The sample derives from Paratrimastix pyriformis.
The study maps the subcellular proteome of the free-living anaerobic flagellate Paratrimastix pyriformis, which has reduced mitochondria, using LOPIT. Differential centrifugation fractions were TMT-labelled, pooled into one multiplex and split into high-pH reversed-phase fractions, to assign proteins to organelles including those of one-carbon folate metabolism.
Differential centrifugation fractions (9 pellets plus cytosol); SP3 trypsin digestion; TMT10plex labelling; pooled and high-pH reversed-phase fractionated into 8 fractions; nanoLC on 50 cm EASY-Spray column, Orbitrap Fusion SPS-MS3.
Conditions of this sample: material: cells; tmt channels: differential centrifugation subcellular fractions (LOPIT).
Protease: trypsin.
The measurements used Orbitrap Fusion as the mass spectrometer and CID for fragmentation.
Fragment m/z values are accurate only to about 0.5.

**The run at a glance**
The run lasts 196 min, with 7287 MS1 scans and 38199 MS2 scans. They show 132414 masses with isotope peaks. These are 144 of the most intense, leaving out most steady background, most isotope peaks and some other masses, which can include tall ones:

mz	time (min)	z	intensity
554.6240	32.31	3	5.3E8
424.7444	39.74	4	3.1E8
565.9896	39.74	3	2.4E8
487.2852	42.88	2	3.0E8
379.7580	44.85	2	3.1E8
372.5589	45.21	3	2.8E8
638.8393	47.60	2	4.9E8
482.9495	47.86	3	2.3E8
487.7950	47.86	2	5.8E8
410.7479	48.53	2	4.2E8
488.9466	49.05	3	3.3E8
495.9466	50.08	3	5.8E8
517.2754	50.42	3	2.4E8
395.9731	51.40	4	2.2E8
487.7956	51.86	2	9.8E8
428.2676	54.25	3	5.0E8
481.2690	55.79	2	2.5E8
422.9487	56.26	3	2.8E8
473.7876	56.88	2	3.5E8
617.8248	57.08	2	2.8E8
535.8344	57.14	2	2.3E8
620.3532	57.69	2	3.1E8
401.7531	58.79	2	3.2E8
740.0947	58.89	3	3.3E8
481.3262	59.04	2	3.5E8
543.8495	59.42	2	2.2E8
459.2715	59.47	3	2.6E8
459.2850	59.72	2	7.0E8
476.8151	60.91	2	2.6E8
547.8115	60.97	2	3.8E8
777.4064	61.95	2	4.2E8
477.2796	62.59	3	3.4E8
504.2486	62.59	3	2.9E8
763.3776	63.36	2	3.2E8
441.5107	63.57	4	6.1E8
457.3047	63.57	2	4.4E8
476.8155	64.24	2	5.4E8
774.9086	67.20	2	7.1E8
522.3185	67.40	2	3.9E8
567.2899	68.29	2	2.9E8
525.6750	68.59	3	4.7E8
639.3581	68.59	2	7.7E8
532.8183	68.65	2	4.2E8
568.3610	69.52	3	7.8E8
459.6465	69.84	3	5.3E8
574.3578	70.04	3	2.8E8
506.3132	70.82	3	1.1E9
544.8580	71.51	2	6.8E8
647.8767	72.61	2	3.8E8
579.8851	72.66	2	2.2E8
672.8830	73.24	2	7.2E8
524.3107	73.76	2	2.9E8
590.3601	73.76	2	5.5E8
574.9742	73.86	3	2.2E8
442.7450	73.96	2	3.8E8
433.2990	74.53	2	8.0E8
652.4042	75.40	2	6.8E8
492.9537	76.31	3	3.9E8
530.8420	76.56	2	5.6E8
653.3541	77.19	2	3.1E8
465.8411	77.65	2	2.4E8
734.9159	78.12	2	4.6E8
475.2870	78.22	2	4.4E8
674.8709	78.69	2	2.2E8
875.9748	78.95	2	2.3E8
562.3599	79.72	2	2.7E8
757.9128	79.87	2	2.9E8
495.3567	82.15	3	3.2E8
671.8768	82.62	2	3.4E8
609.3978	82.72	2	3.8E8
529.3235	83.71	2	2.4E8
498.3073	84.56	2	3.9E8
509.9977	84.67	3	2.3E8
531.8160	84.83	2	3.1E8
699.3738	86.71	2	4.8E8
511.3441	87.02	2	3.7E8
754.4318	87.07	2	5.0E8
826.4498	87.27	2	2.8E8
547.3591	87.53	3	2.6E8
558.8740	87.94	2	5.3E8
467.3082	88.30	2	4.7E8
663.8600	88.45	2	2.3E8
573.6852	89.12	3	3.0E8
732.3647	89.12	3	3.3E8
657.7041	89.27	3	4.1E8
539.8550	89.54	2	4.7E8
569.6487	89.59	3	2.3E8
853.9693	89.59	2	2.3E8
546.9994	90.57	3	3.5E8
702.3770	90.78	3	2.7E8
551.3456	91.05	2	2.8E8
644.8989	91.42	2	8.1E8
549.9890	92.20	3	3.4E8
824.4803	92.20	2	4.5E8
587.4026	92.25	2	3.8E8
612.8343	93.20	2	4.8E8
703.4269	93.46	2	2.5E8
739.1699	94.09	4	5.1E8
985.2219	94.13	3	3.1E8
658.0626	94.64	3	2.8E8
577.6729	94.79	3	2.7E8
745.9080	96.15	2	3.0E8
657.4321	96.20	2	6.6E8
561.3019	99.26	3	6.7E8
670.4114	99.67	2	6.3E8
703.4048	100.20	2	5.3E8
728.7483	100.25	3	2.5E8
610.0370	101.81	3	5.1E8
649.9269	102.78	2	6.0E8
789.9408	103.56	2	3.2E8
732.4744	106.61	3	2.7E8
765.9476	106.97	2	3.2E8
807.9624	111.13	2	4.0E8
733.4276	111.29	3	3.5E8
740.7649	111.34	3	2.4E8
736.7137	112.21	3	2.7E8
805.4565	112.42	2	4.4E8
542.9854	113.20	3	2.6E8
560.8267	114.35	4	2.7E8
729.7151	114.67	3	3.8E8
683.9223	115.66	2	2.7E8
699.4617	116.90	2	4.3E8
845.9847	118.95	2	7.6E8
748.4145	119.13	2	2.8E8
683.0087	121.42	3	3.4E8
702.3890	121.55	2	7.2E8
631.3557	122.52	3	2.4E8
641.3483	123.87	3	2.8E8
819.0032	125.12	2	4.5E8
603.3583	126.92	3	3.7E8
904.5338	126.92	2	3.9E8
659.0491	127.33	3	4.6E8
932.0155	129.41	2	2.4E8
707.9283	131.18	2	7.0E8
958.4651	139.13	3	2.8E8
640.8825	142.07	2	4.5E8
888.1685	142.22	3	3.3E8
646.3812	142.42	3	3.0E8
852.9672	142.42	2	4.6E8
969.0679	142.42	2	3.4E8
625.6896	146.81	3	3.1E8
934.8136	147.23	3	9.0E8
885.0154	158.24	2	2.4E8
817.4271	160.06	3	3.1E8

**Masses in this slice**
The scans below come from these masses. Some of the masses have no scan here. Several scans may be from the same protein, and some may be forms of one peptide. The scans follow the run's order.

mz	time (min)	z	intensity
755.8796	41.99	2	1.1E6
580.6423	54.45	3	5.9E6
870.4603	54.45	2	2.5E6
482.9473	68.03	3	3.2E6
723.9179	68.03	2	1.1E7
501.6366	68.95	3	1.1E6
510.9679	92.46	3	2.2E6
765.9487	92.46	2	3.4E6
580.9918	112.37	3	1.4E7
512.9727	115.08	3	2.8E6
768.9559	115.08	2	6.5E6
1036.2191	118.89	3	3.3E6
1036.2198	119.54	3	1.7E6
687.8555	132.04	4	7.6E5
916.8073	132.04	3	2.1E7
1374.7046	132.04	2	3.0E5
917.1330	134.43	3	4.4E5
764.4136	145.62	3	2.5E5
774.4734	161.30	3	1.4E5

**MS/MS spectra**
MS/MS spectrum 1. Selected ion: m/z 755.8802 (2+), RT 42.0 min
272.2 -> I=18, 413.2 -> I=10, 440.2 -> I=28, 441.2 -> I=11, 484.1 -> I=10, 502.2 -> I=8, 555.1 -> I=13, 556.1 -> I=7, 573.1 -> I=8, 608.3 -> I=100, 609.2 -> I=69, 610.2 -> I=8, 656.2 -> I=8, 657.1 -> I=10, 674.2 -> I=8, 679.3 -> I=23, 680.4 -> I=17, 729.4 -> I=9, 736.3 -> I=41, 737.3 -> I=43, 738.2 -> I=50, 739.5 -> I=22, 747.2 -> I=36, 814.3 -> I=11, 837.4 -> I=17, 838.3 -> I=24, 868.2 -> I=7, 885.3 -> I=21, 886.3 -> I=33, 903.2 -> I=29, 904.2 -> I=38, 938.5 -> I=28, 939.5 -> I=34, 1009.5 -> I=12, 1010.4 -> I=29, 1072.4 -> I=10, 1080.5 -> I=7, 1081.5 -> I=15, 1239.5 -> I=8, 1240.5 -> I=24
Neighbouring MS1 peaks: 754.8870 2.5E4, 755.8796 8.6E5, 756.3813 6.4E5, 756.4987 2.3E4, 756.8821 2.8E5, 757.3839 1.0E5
Candidate peptides:
#1 EETAAATTGAPAPAPR, 0.99
Protein: Hyaluronan/mRNA-binding protein domain-containing protein (PAPYR_10430, A0ABQ8U5Z8)
Ion assignments: 608.3 y6, 736.3 y8, 903.2 b10, 440.2 y4, 938.5 y10, 679.3 y7, 885.3 b10-H2O, 272.2 y2, 837.4 y9, 555.1 b6-H2O, 1009.5 y11, 814.3 b9-H2O, 441.2 y4 isotope, 484.1 b5-H2O, 413.2 b4-H2O, 674.2 b7, 1239.5 b14, 502.2 b5, 573.1 b6, 656.2 b7-H2O, 1080.5 y12

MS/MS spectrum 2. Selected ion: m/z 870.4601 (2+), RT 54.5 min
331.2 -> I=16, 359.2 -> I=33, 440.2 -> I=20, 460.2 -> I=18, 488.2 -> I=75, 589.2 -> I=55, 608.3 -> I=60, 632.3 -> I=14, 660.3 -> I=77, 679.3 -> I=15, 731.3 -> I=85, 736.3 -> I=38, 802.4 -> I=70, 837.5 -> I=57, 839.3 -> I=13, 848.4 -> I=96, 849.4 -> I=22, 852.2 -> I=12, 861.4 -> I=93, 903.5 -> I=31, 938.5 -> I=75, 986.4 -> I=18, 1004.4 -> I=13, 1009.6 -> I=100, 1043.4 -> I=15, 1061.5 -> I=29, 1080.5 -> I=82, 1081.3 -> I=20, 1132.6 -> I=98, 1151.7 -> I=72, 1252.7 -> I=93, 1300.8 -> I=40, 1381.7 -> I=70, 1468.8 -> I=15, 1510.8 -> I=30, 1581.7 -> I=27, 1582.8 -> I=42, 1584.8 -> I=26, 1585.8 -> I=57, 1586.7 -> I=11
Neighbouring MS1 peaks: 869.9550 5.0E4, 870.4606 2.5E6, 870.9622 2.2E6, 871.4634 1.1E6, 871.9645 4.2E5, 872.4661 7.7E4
Relative to scan 1, this peptide measures about 229.16 Da heavier. The peaks in common include that scan's y4, y6, y7, y8, y9, y10, y11 and y12. Moved by the same mass: scan 1's b5 to 731.3, b6 to 802.4, b7 to 903.5, b10 to 1132.6, b14 to 1468.8.
Candidate peptides:
#1 (tmt)-EETAAATTGAPAPAPR, 0.99
Protein: Hyaluronan/mRNA-binding protein domain-containing protein (PAPYR_10430, A0ABQ8U5Z8)
Ion assignments: 1009.6 y11, 1132.6 b10, 1252.7 y14, 861.4 p-H2O 2+, 731.3 b5, 1080.5 y12, 660.3 b4, 488.2 b2, 938.5 y10, 1151.7 y13, 1381.7 y15, 802.4 b6, 608.3 y6, 837.5 y9, 589.2 b3, 1300.8 b12, 736.3 y8, 359.2 b1, 903.5 b7, 1061.5 b9, 440.2 y4, 1081.3 y12 isotope, 986.4 b8-H2O, 460.2 a2, 331.2 a1, 1043.4 b9-H2O, 1468.8 b14, 679.3 y7, 632.3 a4, 1004.4 b8

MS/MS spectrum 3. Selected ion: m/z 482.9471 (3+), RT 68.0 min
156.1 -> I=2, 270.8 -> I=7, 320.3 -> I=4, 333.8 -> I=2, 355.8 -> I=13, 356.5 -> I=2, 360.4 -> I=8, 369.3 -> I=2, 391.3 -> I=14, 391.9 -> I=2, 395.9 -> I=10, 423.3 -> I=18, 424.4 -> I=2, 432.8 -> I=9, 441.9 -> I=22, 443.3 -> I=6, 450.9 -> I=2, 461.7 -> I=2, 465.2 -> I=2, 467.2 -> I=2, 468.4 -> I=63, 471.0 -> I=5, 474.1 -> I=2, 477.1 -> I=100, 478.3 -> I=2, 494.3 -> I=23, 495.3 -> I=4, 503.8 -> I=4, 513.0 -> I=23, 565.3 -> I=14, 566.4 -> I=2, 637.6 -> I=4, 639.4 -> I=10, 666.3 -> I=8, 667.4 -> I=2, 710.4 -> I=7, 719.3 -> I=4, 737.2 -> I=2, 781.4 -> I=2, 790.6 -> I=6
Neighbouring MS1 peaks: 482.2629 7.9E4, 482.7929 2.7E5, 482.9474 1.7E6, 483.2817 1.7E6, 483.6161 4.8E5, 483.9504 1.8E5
Candidate peptides:
#1 (tmt)-AAAPVAATAAPVAH, 0.99
Protein: Hyaluronan/mRNA-binding protein domain-containing protein (PAPYR_10430, A0ABQ8U5Z8)
Ion assignments: 468.4 b9-H2O 2+, 494.3 y5, 513.0 b10 2+, 441.9 b8 2+, 423.3 y4, 565.3 y6, 391.3 b7 2+, 355.8 b6 2+, 639.4 b5, 395.9 y9-H2O 2+, 432.8 b8-H2O 2+, 666.3 y7, 360.4 y8-H2O 2+, 710.4 b6, 443.3 b3, 495.3 y5 isotope, 503.8 b10-H2O 2+, 719.3 y8-H2O, 156.1 y1, 424.4 y4 isotope, 333.8 y7 2+, 566.4 y6 isotope, 369.3 y8 2+, 781.4 b7, 667.4 y7 isotope

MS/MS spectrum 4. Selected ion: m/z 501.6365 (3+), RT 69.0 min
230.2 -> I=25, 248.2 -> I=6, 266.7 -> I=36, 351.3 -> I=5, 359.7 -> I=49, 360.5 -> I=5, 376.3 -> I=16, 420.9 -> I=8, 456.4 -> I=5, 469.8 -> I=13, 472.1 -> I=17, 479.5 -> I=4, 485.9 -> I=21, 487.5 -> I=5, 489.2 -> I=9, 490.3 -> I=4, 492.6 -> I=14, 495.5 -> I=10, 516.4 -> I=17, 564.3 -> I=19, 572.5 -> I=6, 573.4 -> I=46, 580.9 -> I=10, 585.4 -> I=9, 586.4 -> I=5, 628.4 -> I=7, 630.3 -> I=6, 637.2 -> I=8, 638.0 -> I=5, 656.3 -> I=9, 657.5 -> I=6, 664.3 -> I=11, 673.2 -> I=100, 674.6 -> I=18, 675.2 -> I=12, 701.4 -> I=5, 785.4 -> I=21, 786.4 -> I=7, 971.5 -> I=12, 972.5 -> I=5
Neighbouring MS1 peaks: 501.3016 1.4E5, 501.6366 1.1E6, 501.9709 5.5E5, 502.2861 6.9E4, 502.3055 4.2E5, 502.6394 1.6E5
Candidate peptides:
#1 (tmt)-LELAEADRK(tmt), 0.99
Protein: Uncharacterized protein (PAPYR_4181, A0ABQ8UR10)
Ion assignments: 359.7 y4 2+, 266.7 y2 2+, 785.4 b5, 564.3 b8 2+, 472.1 b2, 516.4 y7 2+, 376.3 y1, 971.5 b7, 580.9 y8 2+, 585.4 b3, 656.3 b4, 786.4 b5 isotope, 630.3 y3-NH3, 972.5 b7 isotope, 701.4 y4-NH3

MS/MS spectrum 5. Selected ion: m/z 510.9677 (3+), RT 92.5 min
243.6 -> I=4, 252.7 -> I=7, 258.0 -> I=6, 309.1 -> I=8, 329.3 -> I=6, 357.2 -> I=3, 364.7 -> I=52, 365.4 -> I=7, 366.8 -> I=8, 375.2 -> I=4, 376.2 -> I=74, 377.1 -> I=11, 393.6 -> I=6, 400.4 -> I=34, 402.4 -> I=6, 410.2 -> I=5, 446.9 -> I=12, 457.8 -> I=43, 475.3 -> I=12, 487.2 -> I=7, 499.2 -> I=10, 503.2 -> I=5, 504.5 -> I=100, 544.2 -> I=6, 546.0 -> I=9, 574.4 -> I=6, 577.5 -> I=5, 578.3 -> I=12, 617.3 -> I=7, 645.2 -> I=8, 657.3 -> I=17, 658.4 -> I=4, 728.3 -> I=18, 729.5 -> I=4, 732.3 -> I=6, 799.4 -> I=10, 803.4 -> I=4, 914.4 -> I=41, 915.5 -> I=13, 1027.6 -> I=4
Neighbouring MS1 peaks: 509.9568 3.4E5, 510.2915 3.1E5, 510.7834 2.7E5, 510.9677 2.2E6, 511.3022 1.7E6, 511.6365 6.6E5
Candidate peptides:
#1 (tmt)-ADQLAADLQK(tmt), 0.99
Protein: Uncharacterized protein (PAPYR_4181, A0ABQ8UR10)
Ion assignments: 376.2 y1, 364.7 b5 2+, 457.8 b7 2+, 914.4 b7, 400.4 b6 2+, 728.3 b5, 657.3 b4, 915.5 b7 isotope, 578.3 b9 2+, 377.1 y1 isotope, 799.4 b6, 309.1 y3 2+, 366.8 y4 2+, 252.7 y2 2+, 487.2 y2-NH3, 617.3 y3, 544.2 b3, 402.4 y5 2+, 732.3 y4, 1027.6 b8, 803.4 y5, 658.4 b4 isotope, 729.5 b5 isotope

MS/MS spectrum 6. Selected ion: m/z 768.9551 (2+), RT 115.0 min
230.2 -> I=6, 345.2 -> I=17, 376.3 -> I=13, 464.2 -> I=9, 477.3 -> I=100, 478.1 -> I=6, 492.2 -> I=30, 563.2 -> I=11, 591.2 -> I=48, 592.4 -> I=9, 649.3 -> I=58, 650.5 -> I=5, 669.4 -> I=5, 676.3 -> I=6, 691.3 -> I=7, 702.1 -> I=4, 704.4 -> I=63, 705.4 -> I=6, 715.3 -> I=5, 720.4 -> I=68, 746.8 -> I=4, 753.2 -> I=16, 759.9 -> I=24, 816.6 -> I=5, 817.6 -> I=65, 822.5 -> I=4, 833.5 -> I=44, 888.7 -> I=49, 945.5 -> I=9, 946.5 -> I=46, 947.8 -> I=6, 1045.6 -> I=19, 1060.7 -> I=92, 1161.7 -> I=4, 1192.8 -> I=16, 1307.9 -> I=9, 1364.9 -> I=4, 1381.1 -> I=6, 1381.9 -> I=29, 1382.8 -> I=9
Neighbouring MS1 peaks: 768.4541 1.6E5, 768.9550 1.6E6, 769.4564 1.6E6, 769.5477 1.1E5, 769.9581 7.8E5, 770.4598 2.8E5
Candidate peptides:
#1 (tmt)-DFVLLAGDTK(tmt), 0.99
Protein: Proteasome subunit beta (PAPYR_10881, A0ABQ8UAQ3)
Ion assignments: 477.3 y2, 1060.7 b8, 720.4 y5, 817.6 b5, 704.4 b4, 649.3 y4, 888.7 b6, 591.2 b3, 946.5 y7, 833.5 y6, 492.2 b2, 759.9 p-H2O 2+, 1045.6 y8, 345.2 b1, 1192.8 y9, 376.3 y1, 563.2 a3, 945.5 b7, 464.2 a2, 592.4 y3, 705.4 b4 isotope, 676.3 a4, 478.1 y2 isotope, 816.6 y6-NH3, 650.5 y4 isotope, 1161.7 b9

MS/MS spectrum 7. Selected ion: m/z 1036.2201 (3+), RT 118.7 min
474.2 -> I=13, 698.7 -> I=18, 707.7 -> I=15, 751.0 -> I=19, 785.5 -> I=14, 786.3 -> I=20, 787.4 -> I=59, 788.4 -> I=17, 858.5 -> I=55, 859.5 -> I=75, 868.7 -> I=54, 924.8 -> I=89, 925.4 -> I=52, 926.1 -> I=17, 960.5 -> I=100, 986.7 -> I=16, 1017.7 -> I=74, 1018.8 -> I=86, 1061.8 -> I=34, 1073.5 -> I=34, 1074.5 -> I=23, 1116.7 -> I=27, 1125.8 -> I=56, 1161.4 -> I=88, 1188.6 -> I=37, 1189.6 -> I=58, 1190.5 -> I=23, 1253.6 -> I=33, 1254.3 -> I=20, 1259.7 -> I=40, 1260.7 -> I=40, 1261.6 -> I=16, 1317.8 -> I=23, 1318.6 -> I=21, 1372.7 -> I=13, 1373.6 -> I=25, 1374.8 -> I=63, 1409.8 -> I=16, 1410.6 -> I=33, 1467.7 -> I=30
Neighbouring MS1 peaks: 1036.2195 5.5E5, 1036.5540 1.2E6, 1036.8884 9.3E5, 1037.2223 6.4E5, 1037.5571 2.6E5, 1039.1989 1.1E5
Candidate peptides:
#1 (tmt)-K(tmt)EEATPVSLSSFLADSQ(deam)AGQQLANR, 0.40
#2 (tmt)-K(tmt)EEATPVSLSSFLADSQAGQ(deam)QLANR, 0.30
#3 (tmt)-K(tmt)EEATPVSLSSFLADSQAGQQ(deam)LANR, 0.10
#4 (tmt)-K(tmt)EEATPVSLSSFLADSQAGQQLAN(deam)R, 0.10
Protein: Hyaluronan/mRNA-binding protein domain-containing protein (PAPYR_10430, A0ABQ8U5Z8)
Ion assignments (top candidate): 960.5 b14 2+, 924.8 b13 2+, 1161.4 b18 2+, 1017.7 b5 or b15 2+, 1189.6 b19 2+, 1125.8 b17 2+, 1259.7 y12, 1188.6 y11, 1073.5 y10, 1253.6 b20 2+, 1116.7 b17-H2O 2+, 1074.5 y10 isotope, 1317.8 b21 2+, 786.3 y7, 751.0 b10 2+, 698.7 b2-H2O or b9-H2O 2+, 1409.8 b23 2+, 986.7 y9, 707.7 b9 2+, 1372.7 y13

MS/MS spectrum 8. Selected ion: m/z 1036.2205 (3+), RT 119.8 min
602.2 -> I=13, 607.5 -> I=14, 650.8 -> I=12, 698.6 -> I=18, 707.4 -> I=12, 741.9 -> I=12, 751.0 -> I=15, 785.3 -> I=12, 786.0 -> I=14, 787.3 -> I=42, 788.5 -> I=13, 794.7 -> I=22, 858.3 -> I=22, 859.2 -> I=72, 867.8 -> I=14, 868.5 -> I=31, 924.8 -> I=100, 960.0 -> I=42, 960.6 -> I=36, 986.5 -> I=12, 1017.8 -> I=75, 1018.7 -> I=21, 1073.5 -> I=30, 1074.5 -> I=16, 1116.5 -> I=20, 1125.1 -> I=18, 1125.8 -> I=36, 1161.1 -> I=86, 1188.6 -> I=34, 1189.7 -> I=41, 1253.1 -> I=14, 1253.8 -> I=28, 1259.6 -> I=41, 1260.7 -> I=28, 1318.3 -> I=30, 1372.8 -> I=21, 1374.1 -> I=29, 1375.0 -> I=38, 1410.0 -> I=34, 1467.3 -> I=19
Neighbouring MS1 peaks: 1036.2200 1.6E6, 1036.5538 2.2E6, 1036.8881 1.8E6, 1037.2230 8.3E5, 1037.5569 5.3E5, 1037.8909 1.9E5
Candidate peptides:
#1 (tmt)-K(tmt)EEATPVSLSSFLADSQAGQQ(deam)LANR, 0.45
#2 (tmt)-K(tmt)EEATPVSLSSFLADSQAGQQLAN(deam)R, 0.35
#3 (tmt)-K(tmt)EEATPVSLSSFLADSQAGQ(deam)QLANR, 0.15
Protein: Hyaluronan/mRNA-binding protein domain-containing protein (PAPYR_10430, A0ABQ8U5Z8)
Ion assignments (top candidate): 924.8 b13 2+, 1161.1 b18 2+, 1017.8 b15 2+, 859.2 b12-H2O 2+, 787.3 y7, 960.0 b14 2+, 1259.6 y12, 1188.6 y11, 1410.0 b23 2+, 1073.5 y10, 1374.1 b22 2+, 858.3 y8, 794.7 b11 2+, 1372.8 y13, 1116.5 b17-H2O 2+ or b17-NH3 2+, 1125.1 b17 2+, 698.6 b2-H2O or b9-H2O 2+, 1074.5 y10 isotope, 751.0 b10 2+, 1253.1 b20 2+, 607.5 b7 2+, 788.5 y7 isotope, 602.2 y5, 707.4 b9 2+, 986.5 y9, 650.8 b8 2+

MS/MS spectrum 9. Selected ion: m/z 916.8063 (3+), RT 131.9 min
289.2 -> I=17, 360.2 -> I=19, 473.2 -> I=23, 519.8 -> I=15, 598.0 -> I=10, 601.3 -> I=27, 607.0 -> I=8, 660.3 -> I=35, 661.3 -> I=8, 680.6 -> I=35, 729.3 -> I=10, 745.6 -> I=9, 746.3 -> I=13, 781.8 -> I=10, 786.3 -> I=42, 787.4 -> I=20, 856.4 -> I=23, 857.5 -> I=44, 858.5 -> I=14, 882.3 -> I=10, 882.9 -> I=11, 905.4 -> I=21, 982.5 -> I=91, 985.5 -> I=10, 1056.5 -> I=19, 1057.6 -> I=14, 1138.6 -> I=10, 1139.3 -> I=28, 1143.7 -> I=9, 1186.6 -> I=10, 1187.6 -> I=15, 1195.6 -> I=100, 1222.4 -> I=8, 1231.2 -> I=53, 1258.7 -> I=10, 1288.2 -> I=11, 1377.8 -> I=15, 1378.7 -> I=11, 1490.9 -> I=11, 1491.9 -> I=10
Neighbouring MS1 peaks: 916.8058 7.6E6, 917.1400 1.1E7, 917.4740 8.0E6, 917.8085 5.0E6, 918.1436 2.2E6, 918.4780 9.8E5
Candidate peptides:
#1 (tmt)-EEATPVSLSSFLADSQAGQQLANR, 0.99
Protein: Hyaluronan/mRNA-binding protein domain-containing protein (PAPYR_10430, A0ABQ8U5Z8)
Ion assignments: 982.5 b17 2+, 857.5 y8, 786.3 y7, 660.3 b4, 601.3 y5, 856.4 b6, 473.2 y4, 787.4 y7 isotope, 1056.5 b8, 360.2 y3, 289.2 y2, 1187.6 y11, 1377.8 b11, 1057.6 b8 isotope, 858.5 y8 isotope, 746.3 b12 2+, 1490.9 b12, 882.9 b15 2+, 1378.7 b11 isotope, 1138.6 b20 2+, 781.8 b13 2+, 729.3 y6, 985.5 y9, 1491.9 b12 isotope, 1258.7 y12, 1143.7 b9, 661.3 b4 isotope

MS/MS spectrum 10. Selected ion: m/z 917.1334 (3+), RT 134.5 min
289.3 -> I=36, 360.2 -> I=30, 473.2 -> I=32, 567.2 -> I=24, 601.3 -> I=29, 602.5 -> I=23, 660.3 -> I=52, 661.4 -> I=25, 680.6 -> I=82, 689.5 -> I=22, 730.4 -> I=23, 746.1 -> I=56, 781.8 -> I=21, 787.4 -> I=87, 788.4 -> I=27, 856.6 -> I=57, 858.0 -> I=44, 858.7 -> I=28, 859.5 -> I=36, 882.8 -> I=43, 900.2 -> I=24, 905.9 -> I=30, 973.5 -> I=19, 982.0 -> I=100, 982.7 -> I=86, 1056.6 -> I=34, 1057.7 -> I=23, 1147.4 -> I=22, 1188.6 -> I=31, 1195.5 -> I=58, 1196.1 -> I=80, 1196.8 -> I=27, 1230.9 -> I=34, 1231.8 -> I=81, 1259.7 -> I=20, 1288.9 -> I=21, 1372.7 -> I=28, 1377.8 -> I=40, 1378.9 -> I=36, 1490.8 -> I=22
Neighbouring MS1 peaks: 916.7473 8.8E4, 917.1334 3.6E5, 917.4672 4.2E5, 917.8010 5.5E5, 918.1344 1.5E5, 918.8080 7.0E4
Against scan 9, the neutral mass is about 0.98 Da heavier. The peaks in common include that scan's b12 2+, b13 2+, b15 2+, b17 2+, y2, y3, y4 and y5.
Candidate peptides:
#1 (tmt)-EEATPVSLSSFLADSQAGQ(deam)QLANR, 0.60
#2 (tmt)-EEATPVSLSSFLADSQAGQQ(deam)LANR, 0.35
Protein: Hyaluronan/mRNA-binding protein domain-containing protein (PAPYR_10430, A0ABQ8U5Z8)
Ion assignments (top candidate): 982.0 b17 2+, 787.4 y7, 1195.5 b21 2+, 856.6 b6, 746.1 b12 2+, 660.3 b4, 882.8 b15 2+, 1377.8 b11, 1378.9 b11 isotope, 289.3 y2, 1056.6 b8, 1230.9 b22 2+ or b10, 473.2 y4, 1188.6 y11, 360.2 y3, 601.3 y5, 1372.7 y13, 858.7 y8, 788.4 y7 isotope, 661.4 b4 isotope, 1057.7 b8 isotope, 730.4 y6, 689.5 b11 2+, 1490.8 b12, 781.8 b13 2+, 1259.7 y12, 973.5 b17-H2O 2+ or b17-NH3 2+

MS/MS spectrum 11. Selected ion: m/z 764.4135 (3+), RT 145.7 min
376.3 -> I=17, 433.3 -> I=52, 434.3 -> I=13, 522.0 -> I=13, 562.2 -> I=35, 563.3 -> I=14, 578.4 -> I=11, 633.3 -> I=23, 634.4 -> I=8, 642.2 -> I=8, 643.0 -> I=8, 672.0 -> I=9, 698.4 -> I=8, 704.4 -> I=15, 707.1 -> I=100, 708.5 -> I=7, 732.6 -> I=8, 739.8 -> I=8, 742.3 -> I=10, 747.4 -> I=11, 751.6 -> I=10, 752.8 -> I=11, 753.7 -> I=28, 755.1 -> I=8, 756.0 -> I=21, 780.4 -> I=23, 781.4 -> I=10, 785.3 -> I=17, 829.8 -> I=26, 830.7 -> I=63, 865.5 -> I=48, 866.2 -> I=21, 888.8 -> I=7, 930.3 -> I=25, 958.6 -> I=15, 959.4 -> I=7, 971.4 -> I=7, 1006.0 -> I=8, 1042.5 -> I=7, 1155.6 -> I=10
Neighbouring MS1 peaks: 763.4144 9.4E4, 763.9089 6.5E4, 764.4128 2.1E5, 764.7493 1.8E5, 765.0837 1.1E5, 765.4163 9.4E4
Candidate peptides:
#1 (tmt)-GNEAAIGEALQEVFAEGK(tmt), 0.99
Protein: Aldose reductase A (PAPYR_6365, A0ABQ8UHV1)
Ion assignments: 707.1 b12 2+, 433.3 y2, 865.5 b15 2+, 562.2 y3, 930.3 b16 2+, 780.4 y5, 633.3 y4, 785.3 b6, 376.3 y1, 958.6 b17 2+, 563.3 y3 isotope, 522.0 b9 2+, 434.3 y2 isotope, 747.4 b13-H2O 2+, 578.4 b10 2+, 781.4 y5 isotope, 1155.6 b10, 642.2 b11 2+, 634.4 y4 isotope, 1042.5 b9, 971.4 b8

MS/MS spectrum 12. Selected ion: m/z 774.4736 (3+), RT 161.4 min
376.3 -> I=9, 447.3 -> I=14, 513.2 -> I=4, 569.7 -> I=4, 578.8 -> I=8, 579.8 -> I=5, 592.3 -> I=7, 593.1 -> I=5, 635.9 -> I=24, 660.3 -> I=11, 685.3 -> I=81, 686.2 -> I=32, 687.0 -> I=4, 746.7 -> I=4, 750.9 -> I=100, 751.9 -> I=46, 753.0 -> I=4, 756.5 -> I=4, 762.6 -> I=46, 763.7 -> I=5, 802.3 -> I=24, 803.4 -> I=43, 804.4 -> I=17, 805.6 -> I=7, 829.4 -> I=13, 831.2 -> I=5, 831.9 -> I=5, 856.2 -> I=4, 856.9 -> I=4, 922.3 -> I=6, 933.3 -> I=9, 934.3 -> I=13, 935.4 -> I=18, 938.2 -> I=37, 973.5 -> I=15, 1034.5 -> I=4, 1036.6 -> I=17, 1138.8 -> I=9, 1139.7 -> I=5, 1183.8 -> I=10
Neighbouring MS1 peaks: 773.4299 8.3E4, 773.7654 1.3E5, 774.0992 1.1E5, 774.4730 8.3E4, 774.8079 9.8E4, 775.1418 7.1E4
Candidate peptides:
#1 (tmt)-ALAC(cam)LAPVIPVDLVNVAK(tmt), 0.90
Protein: Uncharacterized protein (PAPYR_544, A0ABQ8UTV9)
Ion assignments: 938.2 b16 2+, 973.5 b17 2+, 447.3 y2, 829.4 b6, 660.3 y4, 1183.8 y9, 1138.8 b9, 376.3 y1, 592.3 y9 2+, 1139.7 b9 isotope, 569.7 b9 2+

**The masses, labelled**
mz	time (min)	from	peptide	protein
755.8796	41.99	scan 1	EETAAATTGAPAPAPR	Hyaluronan/mRNA-binding protein domain-containing protein (A0ABQ8U5Z8)
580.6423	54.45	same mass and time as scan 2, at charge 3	(tmt)-EETAAATTGAPAPAPR	Hyaluronan/mRNA-binding protein domain-containing protein (A0ABQ8U5Z8)
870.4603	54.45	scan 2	(tmt)-EETAAATTGAPAPAPR	Hyaluronan/mRNA-binding protein domain-containing protein (A0ABQ8U5Z8)
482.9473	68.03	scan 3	(tmt)-AAAPVAATAAPVAH	Hyaluronan/mRNA-binding protein domain-containing protein (A0ABQ8U5Z8)
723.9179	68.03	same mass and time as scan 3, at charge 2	(tmt)-AAAPVAATAAPVAH	Hyaluronan/mRNA-binding protein domain-containing protein (A0ABQ8U5Z8)
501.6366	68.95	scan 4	(tmt)-LELAEADRK(tmt)	Uncharacterized protein (A0ABQ8UR10)
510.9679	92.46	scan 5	(tmt)-ADQLAADLQK(tmt)	Uncharacterized protein (A0ABQ8UR10)
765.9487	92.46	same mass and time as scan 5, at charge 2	(tmt)-ADQLAADLQK(tmt)	Uncharacterized protein (A0ABQ8UR10)
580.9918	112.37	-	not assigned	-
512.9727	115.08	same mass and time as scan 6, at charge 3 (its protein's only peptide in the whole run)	(tmt)-DFVLLAGDTK(tmt)	Proteasome subunit beta (A0ABQ8UAQ3) (rests on one peptide)
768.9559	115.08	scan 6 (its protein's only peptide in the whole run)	(tmt)-DFVLLAGDTK(tmt)	Proteasome subunit beta (A0ABQ8UAQ3) (rests on one peptide)
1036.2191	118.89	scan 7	(tmt)-K(tmt)EEATPVSLSSFLADSQ(deam)AGQQLANR (site uncertain)	Hyaluronan/mRNA-binding protein domain-containing protein (A0ABQ8U5Z8)
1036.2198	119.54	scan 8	(tmt)-K(tmt)EEATPVSLSSFLADSQAGQQ(deam)LANR (site uncertain)	Hyaluronan/mRNA-binding protein domain-containing protein (A0ABQ8U5Z8)
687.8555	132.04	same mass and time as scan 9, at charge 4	(tmt)-EEATPVSLSSFLADSQAGQQLANR	Hyaluronan/mRNA-binding protein domain-containing protein (A0ABQ8U5Z8)
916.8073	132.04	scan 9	(tmt)-EEATPVSLSSFLADSQAGQQLANR	Hyaluronan/mRNA-binding protein domain-containing protein (A0ABQ8U5Z8)
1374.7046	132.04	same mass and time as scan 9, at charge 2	(tmt)-EEATPVSLSSFLADSQAGQQLANR	Hyaluronan/mRNA-binding protein domain-containing protein (A0ABQ8U5Z8)
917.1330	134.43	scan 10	(tmt)-EEATPVSLSSFLADSQAGQ(deam)QLANR (site uncertain)	Hyaluronan/mRNA-binding protein domain-containing protein (A0ABQ8U5Z8)
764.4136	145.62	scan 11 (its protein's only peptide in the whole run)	(tmt)-GNEAAIGEALQEVFAEGK(tmt)	Aldose reductase A (A0ABQ8UHV1) (rests on one peptide)
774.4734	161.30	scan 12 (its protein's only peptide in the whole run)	(tmt)-ALAC(cam)LAPVIPVDLVNVAK(tmt)	Uncharacterized protein (A0ABQ8UTV9) (rests on one peptide)

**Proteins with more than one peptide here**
- Scans 1, 2, 3, 7, 8, 9 and 10: 4 peptides of Hyaluronan/mRNA-binding protein domain-containing protein (PAPYR_10430, A0ABQ8U5Z8). These scans cover residues 203-227, 244-259 and 295-308 of its 308 residues.
- Scans 4 and 5: 2 peptides of Uncharacterized protein (PAPYR_4181, A0ABQ8UR10). These scans cover residues 66-75 and 131-139 of its 230 residues.